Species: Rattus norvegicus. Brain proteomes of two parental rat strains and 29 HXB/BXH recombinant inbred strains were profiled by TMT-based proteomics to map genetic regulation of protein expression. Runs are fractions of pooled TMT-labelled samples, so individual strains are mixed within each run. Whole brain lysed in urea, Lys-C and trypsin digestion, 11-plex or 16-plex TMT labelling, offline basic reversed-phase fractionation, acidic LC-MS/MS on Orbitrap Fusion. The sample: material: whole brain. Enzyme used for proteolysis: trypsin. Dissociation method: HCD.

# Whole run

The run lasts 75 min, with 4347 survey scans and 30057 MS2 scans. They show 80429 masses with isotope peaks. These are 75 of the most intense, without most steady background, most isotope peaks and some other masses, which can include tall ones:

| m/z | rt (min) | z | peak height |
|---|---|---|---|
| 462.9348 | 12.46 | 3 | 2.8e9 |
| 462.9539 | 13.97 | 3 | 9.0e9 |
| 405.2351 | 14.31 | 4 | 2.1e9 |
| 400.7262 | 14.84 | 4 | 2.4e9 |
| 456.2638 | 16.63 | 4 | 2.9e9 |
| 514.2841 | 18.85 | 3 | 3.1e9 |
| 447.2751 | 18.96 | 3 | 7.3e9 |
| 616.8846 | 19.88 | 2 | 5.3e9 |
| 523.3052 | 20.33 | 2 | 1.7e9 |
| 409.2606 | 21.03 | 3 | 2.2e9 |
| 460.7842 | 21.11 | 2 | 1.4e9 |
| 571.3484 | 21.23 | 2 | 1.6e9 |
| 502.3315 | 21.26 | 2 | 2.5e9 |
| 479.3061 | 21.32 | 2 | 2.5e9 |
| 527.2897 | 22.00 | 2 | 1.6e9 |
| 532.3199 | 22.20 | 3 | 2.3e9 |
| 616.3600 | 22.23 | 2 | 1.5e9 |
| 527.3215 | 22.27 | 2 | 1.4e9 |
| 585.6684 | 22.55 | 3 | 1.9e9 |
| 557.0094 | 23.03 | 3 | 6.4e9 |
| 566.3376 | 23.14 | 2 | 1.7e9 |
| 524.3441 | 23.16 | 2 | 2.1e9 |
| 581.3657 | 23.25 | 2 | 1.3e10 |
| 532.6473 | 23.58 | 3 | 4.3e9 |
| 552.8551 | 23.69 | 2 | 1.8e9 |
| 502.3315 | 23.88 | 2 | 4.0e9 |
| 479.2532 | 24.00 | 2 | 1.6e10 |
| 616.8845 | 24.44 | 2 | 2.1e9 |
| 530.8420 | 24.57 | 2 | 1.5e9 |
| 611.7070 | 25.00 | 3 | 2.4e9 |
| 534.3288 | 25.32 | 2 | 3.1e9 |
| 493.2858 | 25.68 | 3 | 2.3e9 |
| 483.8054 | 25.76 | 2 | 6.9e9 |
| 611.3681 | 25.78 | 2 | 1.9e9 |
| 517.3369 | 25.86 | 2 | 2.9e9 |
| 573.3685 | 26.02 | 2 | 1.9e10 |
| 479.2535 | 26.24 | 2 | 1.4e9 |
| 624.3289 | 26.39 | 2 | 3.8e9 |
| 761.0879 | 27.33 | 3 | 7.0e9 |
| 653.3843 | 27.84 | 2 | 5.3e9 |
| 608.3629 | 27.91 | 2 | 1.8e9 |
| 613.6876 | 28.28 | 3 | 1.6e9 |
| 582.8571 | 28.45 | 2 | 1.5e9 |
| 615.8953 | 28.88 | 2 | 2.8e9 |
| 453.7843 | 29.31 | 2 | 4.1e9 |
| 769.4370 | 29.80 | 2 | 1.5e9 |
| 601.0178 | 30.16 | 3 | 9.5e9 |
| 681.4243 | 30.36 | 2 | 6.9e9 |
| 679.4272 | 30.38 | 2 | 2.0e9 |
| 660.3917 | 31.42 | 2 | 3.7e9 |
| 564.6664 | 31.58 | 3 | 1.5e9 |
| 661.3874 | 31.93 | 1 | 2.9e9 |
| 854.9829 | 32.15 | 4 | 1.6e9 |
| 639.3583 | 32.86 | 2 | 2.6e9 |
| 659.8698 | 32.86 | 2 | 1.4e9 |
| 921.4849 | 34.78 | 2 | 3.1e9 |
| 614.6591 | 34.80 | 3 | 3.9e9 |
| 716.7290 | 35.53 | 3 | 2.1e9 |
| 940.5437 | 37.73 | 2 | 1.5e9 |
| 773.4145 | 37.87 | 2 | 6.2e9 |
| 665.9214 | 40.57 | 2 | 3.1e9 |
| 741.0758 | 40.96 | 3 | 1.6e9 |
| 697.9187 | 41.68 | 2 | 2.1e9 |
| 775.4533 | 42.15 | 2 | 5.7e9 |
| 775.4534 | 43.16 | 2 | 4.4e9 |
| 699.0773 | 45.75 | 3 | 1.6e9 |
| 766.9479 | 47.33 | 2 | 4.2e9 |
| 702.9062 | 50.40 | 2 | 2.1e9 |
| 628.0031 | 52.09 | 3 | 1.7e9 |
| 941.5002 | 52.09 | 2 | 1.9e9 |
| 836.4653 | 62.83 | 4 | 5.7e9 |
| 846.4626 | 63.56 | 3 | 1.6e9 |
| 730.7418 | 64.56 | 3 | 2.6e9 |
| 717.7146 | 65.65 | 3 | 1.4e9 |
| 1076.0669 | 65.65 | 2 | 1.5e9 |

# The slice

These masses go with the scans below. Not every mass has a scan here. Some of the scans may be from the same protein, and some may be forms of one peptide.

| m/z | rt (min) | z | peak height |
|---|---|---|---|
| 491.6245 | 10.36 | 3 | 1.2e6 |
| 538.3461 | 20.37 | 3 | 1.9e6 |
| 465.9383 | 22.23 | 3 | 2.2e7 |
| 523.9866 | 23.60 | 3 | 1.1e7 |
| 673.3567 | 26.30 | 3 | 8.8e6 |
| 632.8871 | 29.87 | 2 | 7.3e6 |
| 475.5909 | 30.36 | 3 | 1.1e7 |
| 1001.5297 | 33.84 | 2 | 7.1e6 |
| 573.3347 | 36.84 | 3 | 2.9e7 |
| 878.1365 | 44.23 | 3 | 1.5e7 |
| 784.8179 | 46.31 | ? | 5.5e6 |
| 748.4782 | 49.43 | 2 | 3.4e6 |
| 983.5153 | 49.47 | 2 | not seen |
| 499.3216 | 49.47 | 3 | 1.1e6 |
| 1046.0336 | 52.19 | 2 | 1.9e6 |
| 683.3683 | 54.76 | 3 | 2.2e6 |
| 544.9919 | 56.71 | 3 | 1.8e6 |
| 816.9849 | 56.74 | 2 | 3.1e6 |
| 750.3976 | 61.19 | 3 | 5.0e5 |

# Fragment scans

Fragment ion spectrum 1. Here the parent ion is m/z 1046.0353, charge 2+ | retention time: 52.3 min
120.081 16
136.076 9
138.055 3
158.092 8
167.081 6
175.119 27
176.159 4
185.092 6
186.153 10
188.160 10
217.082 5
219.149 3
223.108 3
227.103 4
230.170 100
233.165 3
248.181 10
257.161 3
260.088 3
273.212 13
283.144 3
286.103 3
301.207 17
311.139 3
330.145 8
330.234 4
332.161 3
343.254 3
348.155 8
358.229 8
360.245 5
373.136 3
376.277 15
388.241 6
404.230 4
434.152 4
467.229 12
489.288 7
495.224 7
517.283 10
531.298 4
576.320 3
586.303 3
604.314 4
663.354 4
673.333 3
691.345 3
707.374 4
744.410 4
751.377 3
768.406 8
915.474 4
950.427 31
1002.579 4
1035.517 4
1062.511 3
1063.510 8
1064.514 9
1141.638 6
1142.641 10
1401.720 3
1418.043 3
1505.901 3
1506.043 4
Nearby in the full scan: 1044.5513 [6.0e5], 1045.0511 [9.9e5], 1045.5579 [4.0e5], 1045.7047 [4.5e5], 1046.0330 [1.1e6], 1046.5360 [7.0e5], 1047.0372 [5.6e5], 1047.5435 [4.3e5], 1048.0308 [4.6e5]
Ions assigned:
120.08	imm. F
136.08	imm. Y
158.09	y1-NH3+
175.12	y1+
230.17	whole tag
257.16	y2-NH3+
260.09	int. SGD
273.21	a1+
301.21	b1+
330.15	int. PSY-H2O
332.16	int. FPS
348.16	int. PSY
360.25	a2+
388.24	b2+
404.23	y3-NH3+
489.29	a3+
495.22	int. FPSY
517.28	b3+
576.32	a4+
586.30	b4-H2O+
604.31	b4+
663.35	a5+
673.33	b5-H2O+
691.35	b5+
751.38	y6-NH3+
768.41	y6+
915.47	y7+
950.43	b8+
1035.52	a9+
1063.51	b9+
1064.51	b9+ isotope
1141.64	y9+
Top candidate: [TMT6plex]-ASESSSGDLIFPSYFVR (99%)
Source protein: Vacuolar protein sorting 13 homolog D (Vps13d, A0A8I6GHP9)

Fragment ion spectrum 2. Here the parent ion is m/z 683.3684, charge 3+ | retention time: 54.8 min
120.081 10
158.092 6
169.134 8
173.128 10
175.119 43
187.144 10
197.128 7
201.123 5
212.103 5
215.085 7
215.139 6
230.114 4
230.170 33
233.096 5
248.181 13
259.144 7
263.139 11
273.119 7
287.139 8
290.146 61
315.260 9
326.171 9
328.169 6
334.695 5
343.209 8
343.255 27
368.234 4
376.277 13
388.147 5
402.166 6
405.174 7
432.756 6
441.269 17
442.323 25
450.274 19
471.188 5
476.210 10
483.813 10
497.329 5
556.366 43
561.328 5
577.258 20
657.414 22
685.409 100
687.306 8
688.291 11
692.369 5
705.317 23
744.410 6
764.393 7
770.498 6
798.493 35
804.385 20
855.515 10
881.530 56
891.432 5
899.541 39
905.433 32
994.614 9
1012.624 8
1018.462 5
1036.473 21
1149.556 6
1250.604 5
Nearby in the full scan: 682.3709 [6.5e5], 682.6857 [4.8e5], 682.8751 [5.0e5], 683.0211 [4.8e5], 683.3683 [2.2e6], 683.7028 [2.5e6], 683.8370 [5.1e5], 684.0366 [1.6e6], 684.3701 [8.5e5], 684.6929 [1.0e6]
Ions assigned:
158.09	y1-NH3+
173.13	int. TV-CO
175.12	y1+
187.14	int. LT-CO
197.13	int. LT-H2O
201.12	int. TV
212.10	int. QT-H2O
215.09	int. MT-H2O
215.14	int. LT
230.11	int. QT
230.17	whole tag
233.10	int. MT
273.12	y2-NH3+
290.15	y2+
315.26	a1+
343.26	b1+
388.15	y3-NH3+
405.17	y3+
442.32	b2+
476.21	y4+
556.37	b3+
577.26	y5+
657.41	a4+
685.41	b4+
687.31	y6-H2O+
688.29	y6-NH3+
705.32	y6+
770.50	a5+
798.49	b5+
804.39	y7+
881.53	b6-H2O+
899.54	b6+
905.43	y8+
994.61	b7-H2O+
1012.62	b7+
1018.46	y9-H2O+
1036.47	y9+
1149.56	y10+
1250.60	y11+
Top candidate: [TMT6plex]-IVNELTLMTVQTADDR (99%)
Source protein: Type II inositol 1,4,5-trisphosphate 5-phosphatase (Inpp5b, D4A2N2)

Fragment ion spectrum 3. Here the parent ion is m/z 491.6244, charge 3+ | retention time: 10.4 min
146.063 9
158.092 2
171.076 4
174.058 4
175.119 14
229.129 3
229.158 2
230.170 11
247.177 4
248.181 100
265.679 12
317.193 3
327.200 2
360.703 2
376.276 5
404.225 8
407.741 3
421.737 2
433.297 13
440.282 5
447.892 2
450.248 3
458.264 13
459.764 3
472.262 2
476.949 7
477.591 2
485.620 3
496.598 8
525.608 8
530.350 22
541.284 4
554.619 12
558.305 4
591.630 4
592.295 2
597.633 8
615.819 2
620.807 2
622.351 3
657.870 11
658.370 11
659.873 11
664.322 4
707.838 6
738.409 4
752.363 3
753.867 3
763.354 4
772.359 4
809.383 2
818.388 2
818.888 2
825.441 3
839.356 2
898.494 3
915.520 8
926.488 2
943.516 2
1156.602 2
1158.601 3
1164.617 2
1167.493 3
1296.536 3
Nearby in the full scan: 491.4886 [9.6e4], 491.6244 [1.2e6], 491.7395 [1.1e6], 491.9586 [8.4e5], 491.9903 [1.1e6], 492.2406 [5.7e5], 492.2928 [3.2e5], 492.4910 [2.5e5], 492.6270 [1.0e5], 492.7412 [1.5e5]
Ions assigned:
229.16	b2++
230.17	whole tag
265.68	y3++
376.28	y1+
421.74	b7++
433.30	y2+
440.28	b2-NH3+
472.26	b8++
485.62	precursor-H2O+++
530.35	y3+
738.41	b6-NH3+
825.44	b7-NH3+
915.52	a8+
926.49	b8-NH3+
943.52	b8+
Top candidate: [TMT6plex]-ARPGSGSTPGK[TMT6plex] (99%)
Source protein: U3 small nucleolar RNA-associated protein 18 homolog (Utp18, A0A8I5ZPJ9)

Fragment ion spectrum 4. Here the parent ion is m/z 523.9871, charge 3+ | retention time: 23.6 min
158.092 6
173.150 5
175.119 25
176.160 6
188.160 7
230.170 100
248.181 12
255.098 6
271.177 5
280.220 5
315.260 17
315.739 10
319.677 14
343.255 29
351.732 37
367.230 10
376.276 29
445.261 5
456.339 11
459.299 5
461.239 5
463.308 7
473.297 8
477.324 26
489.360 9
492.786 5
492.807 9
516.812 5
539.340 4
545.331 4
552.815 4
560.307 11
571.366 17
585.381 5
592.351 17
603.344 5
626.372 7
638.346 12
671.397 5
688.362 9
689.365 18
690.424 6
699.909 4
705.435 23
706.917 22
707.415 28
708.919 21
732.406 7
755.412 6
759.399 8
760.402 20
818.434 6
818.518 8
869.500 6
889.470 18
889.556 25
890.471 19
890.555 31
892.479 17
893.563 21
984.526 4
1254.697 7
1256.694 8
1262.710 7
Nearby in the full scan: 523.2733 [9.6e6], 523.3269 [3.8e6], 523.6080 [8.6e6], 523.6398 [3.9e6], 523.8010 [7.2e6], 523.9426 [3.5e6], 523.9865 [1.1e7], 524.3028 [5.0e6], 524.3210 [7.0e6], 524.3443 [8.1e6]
Ions assigned:
230.17	whole tag
351.73	b2++
376.28	y1+
539.34	y2+
626.37	y3+
755.41	y4+
Top candidate: [TMT6plex]-K[TMT6plex]DIESYK[TMT6plex] (90%)
Source protein: Golgi SNAP receptor complex member 1 (Gosr1, Q62931)

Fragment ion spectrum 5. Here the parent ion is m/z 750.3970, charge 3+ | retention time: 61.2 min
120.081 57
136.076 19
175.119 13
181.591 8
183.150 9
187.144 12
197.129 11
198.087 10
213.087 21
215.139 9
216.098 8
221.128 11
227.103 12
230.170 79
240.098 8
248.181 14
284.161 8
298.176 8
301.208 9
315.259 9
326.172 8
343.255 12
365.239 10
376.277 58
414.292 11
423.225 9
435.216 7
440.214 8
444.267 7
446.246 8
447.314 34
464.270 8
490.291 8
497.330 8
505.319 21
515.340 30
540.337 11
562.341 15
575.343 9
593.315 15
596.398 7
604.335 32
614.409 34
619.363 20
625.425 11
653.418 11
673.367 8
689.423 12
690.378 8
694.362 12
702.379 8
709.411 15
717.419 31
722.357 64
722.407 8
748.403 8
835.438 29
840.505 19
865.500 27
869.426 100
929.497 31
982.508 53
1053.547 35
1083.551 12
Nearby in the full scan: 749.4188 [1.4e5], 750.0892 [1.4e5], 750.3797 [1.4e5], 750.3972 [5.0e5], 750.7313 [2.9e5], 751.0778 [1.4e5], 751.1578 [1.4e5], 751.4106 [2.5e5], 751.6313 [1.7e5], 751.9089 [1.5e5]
Ions assigned:
120.08	imm. F
230.17	whole tag
376.28	y1+
464.27	b2+
505.32	y2+
593.32	b3+
619.36	y3+
694.36	a4+
722.36	b4+
748.40	y4+
835.44	y5+
869.43	b5+
982.51	b6+
1053.55	b7+
1083.55	y7+
Top candidate: [TMT6plex]-FSEEFLALTFSENEK[TMT6plex] (99%)
Source protein: Round spermatid basic protein 1 (Rsbn1, D4A1U7)

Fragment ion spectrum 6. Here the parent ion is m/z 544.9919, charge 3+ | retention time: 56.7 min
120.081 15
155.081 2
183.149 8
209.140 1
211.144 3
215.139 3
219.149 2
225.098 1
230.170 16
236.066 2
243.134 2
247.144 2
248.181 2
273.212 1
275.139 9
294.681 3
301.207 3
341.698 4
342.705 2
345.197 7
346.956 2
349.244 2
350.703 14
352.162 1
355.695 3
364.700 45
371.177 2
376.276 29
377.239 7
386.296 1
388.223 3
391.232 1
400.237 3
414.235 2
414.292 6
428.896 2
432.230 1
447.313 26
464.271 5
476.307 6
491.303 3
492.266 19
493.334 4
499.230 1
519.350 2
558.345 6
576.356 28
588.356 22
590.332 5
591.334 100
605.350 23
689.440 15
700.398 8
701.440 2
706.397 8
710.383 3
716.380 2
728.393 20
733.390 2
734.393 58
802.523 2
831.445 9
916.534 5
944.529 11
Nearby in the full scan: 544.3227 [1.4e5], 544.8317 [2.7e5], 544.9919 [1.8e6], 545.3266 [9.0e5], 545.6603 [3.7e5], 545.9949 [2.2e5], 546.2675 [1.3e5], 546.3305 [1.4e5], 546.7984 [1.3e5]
Ions assigned:
120.08	imm. F
183.15	int. PL-CO
211.14	int. PL
215.14	int. LE-CO
230.17	whole tag
243.13	int. LE
345.20	b1+
376.28	y1+
447.31	y2+
464.27	a2+
492.27	b2+
558.35	y3-H2O+
576.36	y3+
605.35	b3+
689.44	y4+
706.40	a4+
716.38	b4-H2O+
734.39	b4+
802.52	y5+
831.45	b5+
916.53	a6+
944.53	b6+
Top candidate: [TMT6plex]-DFLEPLLEAK[TMT6plex] (99%)
Source protein: Adenosine deaminase-like (A0ABK0M726)

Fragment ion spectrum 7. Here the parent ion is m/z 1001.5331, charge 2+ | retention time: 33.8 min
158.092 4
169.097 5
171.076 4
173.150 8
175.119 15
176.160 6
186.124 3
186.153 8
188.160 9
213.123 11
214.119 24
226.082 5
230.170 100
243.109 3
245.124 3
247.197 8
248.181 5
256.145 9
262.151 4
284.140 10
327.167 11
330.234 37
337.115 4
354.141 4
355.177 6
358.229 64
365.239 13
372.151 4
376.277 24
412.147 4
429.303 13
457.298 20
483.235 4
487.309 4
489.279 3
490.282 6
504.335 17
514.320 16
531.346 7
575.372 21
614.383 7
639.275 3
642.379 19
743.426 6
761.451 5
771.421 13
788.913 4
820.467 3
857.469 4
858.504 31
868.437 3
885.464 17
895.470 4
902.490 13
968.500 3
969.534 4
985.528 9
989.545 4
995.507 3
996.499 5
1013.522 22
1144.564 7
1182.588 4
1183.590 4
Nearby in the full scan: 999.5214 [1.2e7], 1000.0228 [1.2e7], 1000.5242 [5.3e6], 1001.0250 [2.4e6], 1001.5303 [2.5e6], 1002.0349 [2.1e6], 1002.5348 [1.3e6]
Ions assigned:
230.17	whole tag
243.11	int. NQ
256.15	int. PW-CO
284.14	int. PW
330.23	a1+
354.14	int. QEN-H2O
355.18	int. PWA
358.23	b1+
372.15	int. QEN
376.28	y1+
429.30	a2+
457.30	b2+
483.24	int. PWAQ
487.31	y2-NH3+
504.34	y2+
514.32	b3+
575.37	y3+
614.38	a4+
642.38	b4+
743.43	a5+
761.45	y4+
771.42	b5+
857.47	a6+
858.50	y5+
868.44	b6-NH3+
885.46	b6+
985.53	a7+
989.55	y6+
995.51	b7-H2O+
996.50	b7-NH3+
1013.52	b7+
1144.56	b8+
Top candidate: [TMT6plex]-QVGQENQMPWAQK[TMT6plex] (99%)
Source protein: Maleylacetoacetate isomerase (Gstz1, P57113)

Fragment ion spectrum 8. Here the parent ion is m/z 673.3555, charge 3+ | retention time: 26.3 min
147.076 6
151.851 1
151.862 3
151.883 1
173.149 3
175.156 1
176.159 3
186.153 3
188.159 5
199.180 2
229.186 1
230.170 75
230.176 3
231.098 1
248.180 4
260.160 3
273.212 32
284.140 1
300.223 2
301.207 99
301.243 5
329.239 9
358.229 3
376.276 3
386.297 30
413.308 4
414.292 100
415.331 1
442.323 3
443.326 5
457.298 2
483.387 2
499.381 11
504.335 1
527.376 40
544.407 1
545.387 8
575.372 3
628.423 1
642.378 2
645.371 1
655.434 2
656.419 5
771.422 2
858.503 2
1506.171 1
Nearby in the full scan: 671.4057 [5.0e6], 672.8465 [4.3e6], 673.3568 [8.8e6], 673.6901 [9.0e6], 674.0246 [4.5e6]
Compared with scan 7, the neutral mass is about 15.99 Da heavier. Recurring here: that scan's b1+, b2+, b4+, b5+, y1+, y2+, y3+ and y5+.
Ions assigned:
230.17	whole tag
358.23	b1+
376.28	y1+
457.30	b2+
504.34	y2+
575.37	y3+
642.38	b4+
771.42	b5+
858.50	y5+
Top candidate: [TMT6plex]-QVGQENQM[Oxidation]PWAQK[TMT6plex] (90%)
Source protein: Maleylacetoacetate isomerase (Gstz1, P57113)

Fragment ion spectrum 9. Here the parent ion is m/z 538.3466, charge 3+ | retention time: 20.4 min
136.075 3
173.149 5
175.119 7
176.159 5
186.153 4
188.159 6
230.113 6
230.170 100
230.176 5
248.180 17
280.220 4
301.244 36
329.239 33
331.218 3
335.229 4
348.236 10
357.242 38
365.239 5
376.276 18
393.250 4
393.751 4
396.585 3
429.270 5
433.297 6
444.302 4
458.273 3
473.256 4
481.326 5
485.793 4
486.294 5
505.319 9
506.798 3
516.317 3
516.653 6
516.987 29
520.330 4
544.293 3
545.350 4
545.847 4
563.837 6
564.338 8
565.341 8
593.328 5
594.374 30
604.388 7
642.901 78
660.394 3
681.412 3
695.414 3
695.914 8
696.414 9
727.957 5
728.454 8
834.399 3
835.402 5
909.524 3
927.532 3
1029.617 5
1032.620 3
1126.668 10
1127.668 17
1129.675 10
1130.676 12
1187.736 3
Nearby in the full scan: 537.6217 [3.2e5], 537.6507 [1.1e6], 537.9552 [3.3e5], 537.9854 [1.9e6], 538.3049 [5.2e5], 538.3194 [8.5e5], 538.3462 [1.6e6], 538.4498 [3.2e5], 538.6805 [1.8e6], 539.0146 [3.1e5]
Ions assigned:
230.17	whole tag
301.24	a1+
329.24	b1+
376.28	y1+
396.59	y6+++
481.33	y4++
505.32	y2+
545.85	y5++
594.37	y6++
604.39	y3+
642.90	y7++
681.41	int. PPEK[TMT6plex]
909.52	int. PPEK[TMT6plex]VE
1187.74	y6+
Top candidate: [TMT6plex]-VPPEK[TMT6plex]VEK[TMT6plex] (99%)
Source protein: RAB guanine nucleotide exchange factor 1 (Rabgef1, A0A8I6ABA8)

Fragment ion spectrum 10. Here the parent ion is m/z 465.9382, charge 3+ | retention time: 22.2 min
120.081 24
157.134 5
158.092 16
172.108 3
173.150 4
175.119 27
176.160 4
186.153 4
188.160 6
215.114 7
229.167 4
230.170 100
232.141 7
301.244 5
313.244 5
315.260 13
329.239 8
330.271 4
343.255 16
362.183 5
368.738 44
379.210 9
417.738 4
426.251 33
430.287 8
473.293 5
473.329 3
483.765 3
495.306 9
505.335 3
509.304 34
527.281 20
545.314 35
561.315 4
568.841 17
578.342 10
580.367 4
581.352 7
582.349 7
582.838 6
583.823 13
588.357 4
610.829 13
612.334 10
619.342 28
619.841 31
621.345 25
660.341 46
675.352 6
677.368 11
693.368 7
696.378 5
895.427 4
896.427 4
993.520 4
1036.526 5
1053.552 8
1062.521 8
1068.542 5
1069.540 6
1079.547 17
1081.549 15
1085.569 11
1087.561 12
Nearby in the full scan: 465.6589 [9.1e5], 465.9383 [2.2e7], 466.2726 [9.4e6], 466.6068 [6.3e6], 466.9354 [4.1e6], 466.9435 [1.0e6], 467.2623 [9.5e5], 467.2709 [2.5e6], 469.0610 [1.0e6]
Ions assigned:
120.08	imm. F
158.09	y1-NH3+
175.12	y1+
215.11	y2-NH3+
230.17	whole tag
232.14	y2+
315.26	a1+
343.26	b1+
362.18	y3-NH3+
368.74	y4++
379.21	y3+
417.74	y5-NH3++
426.25	y5++
430.29	b2+
473.29	int. DK[TMT6plex]
483.77	y6++
505.34	int. K[TMT6plex]F
509.30	b5++
527.28	y7++
545.31	b3+
582.84	b6++
660.34	b4+
675.35	int. SDDK[TMT6plex]
1036.53	y7-NH3+
1053.55	y7+
Top candidate: [TMT6plex]-ISDDK[TMT6plex]FGR (99%)
Source protein: Coatomer subunit delta (Arcn1, Q66H80)

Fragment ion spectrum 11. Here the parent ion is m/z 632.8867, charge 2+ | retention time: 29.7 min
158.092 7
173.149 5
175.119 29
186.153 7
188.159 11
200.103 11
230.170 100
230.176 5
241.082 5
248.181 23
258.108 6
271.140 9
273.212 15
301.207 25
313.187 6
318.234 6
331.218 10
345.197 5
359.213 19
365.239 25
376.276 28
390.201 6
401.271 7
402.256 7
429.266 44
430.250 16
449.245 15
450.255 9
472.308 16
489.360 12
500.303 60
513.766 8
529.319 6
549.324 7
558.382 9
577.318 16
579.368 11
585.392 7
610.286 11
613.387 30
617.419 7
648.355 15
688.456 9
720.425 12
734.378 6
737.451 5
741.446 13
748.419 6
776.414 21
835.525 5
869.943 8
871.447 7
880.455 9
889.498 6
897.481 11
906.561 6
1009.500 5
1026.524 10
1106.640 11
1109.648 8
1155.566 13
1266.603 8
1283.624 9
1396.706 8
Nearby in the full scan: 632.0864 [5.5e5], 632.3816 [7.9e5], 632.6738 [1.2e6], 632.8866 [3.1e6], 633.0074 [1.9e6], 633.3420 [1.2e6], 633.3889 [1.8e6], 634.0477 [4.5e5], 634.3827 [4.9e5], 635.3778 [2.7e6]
Ions assigned:
230.17	whole tag
313.19	int. AQI
331.22	a1+
359.21	b1+
376.28	y1+
402.26	a2+
430.25	b2+
489.36	y2+
549.32	a3+
577.32	b3+
617.42	y3+
648.36	b4+
688.46	y4+
748.42	a5+
776.41	b5+
835.53	y5+
889.50	b6+
906.56	y6+
Top candidate: [TMT6plex]-EAFAQIK[TMT6plex] (99%)
Source protein: VPS10 domain-containing receptor SorCS3 (Sorcs3, D4A2I9)

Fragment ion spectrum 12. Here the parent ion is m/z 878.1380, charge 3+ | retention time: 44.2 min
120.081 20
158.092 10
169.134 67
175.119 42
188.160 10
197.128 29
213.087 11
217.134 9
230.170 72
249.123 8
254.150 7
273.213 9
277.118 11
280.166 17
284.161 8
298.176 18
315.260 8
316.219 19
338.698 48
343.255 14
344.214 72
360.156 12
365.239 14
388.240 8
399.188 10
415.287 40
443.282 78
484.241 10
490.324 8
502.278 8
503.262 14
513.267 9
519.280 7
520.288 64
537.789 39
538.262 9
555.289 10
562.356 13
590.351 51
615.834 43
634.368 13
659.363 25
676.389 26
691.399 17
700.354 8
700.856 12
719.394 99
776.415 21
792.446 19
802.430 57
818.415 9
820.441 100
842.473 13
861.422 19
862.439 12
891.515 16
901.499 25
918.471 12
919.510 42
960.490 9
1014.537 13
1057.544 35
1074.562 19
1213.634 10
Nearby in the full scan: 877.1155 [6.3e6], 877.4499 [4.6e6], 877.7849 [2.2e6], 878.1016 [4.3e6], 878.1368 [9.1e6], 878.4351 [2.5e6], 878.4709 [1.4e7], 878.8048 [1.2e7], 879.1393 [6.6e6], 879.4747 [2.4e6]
Ions assigned:
120.08	imm. F
158.09	y1-NH3+
169.13	int. VP-CO
175.12	y1+
197.13	int. VP
230.17	whole tag
249.12	int. FT
254.15	int. GVP
277.12	int. FE
280.17	int. TVP-H2O
284.16	int. PVS
298.18	int. TVP
316.22	a1+
338.70	y5++
344.21	b1+
399.19	int. PVSD
415.29	a2+
443.28	b2+
484.24	int. PVTAD
502.28	y4-H2O+
503.26	y4-NH3+
520.29	y4+
537.79	y9++
555.29	int. PVSDR
562.36	a3+
590.35	b3+
615.83	y11++
659.36	y5-NH3+
676.39	y5+
691.40	a4+
700.35	y13-NH3++
700.86	y13-NH3++ isotope
719.39	b4+
792.45	a5+
802.43	b5-H2O+
820.44	b5+
861.42	y7-NH3+
891.52	a6+
901.50	b6-H2O+
919.51	b6+
960.49	y8-NH3+
1057.54	y9-NH3+
1074.56	y9+
1213.63	y11-NH3+
Top candidate: [TMT6plex]-NVFETVPVTADGVPVSDRPFTR (99%)
Source protein: Disco-interacting protein 2 homolog A (Dip2a, F1LZ43)

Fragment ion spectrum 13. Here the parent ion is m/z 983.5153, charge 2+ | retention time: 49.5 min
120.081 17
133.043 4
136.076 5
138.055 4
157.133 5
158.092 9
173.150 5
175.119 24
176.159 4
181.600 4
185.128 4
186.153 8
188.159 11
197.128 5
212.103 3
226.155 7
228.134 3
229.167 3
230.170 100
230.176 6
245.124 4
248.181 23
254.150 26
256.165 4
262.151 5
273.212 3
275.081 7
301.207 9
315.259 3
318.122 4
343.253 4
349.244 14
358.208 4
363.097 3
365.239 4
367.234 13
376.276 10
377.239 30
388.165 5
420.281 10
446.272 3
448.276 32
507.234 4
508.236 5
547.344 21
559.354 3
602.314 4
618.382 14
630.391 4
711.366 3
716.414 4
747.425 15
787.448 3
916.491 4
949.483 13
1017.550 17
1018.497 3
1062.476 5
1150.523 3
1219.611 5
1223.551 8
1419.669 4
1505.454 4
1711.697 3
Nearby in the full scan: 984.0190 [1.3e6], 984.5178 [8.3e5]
Ions assigned:
120.08	imm. F
133.04	imm. C(cam)
157.13	int. LA-CO
158.09	y1-NH3+
175.12	y1+
185.13	int. LA
228.13	int. NL
230.17	whole tag
245.12	y2-NH3+
256.17	int. AIA
262.15	y2+
275.08	int. C[Carbamidomethyl]N
349.24	a1+
358.21	y3-NH3+
363.10	int. SDC[Carbamidomethyl]
377.24	b1+
388.17	int. C[Carbamidomethyl]NL
420.28	a2+
446.27	y4+
448.28	b2+
547.34	b3+
559.35	y5+
618.38	b4+
630.39	y6+
747.43	b5+
949.48	b7+
1017.55	y9+
1219.61	y11+
1223.55	b9+
Top candidate: [TMT6plex]-FAVAESDC[Carbamidomethyl]NLAIALSR (99%)
Source protein: RNA polymerase II-associated protein 3 (Rpap3, Q68FQ7)

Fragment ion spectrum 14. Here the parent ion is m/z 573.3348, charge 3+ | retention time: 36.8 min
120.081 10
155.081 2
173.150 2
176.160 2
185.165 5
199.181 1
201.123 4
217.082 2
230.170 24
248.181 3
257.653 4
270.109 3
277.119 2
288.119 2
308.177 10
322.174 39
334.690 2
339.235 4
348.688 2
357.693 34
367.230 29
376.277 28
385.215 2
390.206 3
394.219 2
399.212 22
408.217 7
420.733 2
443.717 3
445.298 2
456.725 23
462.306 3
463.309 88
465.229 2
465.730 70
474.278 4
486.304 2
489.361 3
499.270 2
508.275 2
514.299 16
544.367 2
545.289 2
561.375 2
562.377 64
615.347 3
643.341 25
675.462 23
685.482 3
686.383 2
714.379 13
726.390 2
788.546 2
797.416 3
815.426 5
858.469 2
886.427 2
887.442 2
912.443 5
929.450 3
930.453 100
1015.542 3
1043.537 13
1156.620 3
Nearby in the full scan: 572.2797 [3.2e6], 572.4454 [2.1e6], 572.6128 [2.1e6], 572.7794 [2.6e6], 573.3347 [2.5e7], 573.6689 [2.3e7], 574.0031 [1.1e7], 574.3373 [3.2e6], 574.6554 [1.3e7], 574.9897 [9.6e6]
Ions assigned:
120.08	imm. F
217.08	int. TD
230.17	whole tag
257.65	b2++
270.11	int. ATD-H2O
277.12	int. FE
288.12	int. ATD
322.17	b3++
339.24	a1+
348.69	b4-H2O++
357.69	b4++
367.23	b1+
376.28	y1+
399.21	b5-H2O++
408.22	b5++
445.30	y2-H2O+
456.73	b6-H2O++
463.31	y2+
465.73	b6++
486.30	a2+
514.30	b2+
544.37	y3-H2O+
562.38	y3+
615.35	a3+
643.34	b3+
675.46	y4+
686.38	a4+
714.38	b4+
788.55	y5+
797.42	b5-H2O+
815.43	b5+
912.44	b6-H2O+
930.45	b6+
1015.54	a7+
1043.54	b7+
1156.62	b8+
Top candidate: [TMT6plex]-HFEATDILVSK[TMT6plex] (99%)
Source protein: Eukaryotic translation initiation factor 5B (Eif5b, B2GUV7)

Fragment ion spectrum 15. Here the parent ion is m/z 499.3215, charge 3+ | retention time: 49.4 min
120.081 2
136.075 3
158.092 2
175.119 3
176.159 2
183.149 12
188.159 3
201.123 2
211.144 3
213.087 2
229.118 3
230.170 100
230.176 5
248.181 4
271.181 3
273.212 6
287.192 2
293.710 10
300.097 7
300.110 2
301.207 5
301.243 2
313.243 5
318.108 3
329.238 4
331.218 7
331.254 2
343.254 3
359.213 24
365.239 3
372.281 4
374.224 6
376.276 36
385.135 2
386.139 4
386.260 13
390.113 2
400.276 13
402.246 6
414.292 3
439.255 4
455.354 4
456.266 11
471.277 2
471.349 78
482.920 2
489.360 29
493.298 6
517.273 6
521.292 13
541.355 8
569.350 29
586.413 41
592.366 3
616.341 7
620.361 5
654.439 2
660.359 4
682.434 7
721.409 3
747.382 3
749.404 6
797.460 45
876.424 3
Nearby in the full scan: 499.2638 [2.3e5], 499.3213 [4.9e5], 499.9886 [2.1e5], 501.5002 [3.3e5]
Ions assigned:
230.17	whole tag
293.71	y3++
331.22	a1+
359.21	b1+
376.28	y1+
439.26	int. PILD
456.27	b2+
471.35	y2-H2O+
489.36	y2+
541.36	a3+
569.35	b3+
586.41	y3+
654.44	a4+
682.43	b4+
797.46	b5+
Top candidate: [TMT6plex]-EPILDLPLK[TMT6plex] (99%)
Source protein: Type II inositol 1,4,5-trisphosphate 5-phosphatase (Inpp5b, D4A2N2)

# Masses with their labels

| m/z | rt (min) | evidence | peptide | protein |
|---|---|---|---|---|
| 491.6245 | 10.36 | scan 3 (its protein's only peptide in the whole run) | [TMT6plex]-ARPGSGSTPGK[TMT6plex] | Utp18 (rests on one peptide) |
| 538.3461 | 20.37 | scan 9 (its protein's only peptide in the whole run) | [TMT6plex]-VPPEK[TMT6plex]VEK[TMT6plex] | Rabgef1 (rests on one peptide) |
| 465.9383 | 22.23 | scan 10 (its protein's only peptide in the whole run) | [TMT6plex]-ISDDK[TMT6plex]FGR | Arcn1 (rests on one peptide) |
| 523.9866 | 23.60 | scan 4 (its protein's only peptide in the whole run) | [TMT6plex]-K[TMT6plex]DIESYK[TMT6plex] | Gosr1 (rests on one peptide) |
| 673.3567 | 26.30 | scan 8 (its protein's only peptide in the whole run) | [TMT6plex]-QVGQENQM[Oxidation]PWAQK[TMT6plex] | Gstz1 (rests on one peptide) |
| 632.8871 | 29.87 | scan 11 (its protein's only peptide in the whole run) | [TMT6plex]-EAFAQIK[TMT6plex] | Sorcs3 (rests on one peptide) |
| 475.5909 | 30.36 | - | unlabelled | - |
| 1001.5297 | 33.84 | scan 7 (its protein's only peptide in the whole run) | [TMT6plex]-QVGQENQMPWAQK[TMT6plex] | Gstz1 (rests on one peptide) |
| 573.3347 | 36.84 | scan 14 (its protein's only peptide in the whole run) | [TMT6plex]-HFEATDILVSK[TMT6plex] | Eif5b (rests on one peptide) |
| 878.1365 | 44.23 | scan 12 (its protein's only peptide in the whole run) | [TMT6plex]-NVFETVPVTADGVPVSDRPFTR | Dip2a (rests on one peptide) |
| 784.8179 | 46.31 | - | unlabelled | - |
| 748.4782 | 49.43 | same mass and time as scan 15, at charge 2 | [TMT6plex]-EPILDLPLK[TMT6plex] | Inpp5b |
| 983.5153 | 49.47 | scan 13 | [TMT6plex]-FAVAESDC[Carbamidomethyl]NLAIALSR | Rpap3 |
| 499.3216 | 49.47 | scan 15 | [TMT6plex]-EPILDLPLK[TMT6plex] | Inpp5b |
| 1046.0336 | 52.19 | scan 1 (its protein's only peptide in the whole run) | [TMT6plex]-ASESSSGDLIFPSYFVR | Vps13d (rests on one peptide) |
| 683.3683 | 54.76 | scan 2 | [TMT6plex]-IVNELTLMTVQTADDR | Inpp5b |
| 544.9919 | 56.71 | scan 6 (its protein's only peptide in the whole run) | [TMT6plex]-DFLEPLLEAK[TMT6plex] | Adenosine deaminase-like (A0ABK0M726) (rests on one peptide) |
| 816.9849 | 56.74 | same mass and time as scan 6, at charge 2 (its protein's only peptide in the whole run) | [TMT6plex]-DFLEPLLEAK[TMT6plex] | Adenosine deaminase-like (A0ABK0M726) (rests on one peptide) |
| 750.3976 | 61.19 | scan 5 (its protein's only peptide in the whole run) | [TMT6plex]-FSEEFLALTFSENEK[TMT6plex] | Rsbn1 (rests on one peptide) |

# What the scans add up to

- Scans 2 and 15: 2 peptides of Type II inositol 1,4,5-trisphosphate 5-phosphatase (Inpp5b, D4A2N2). These scans cover residues 799-823 of its 996 residues.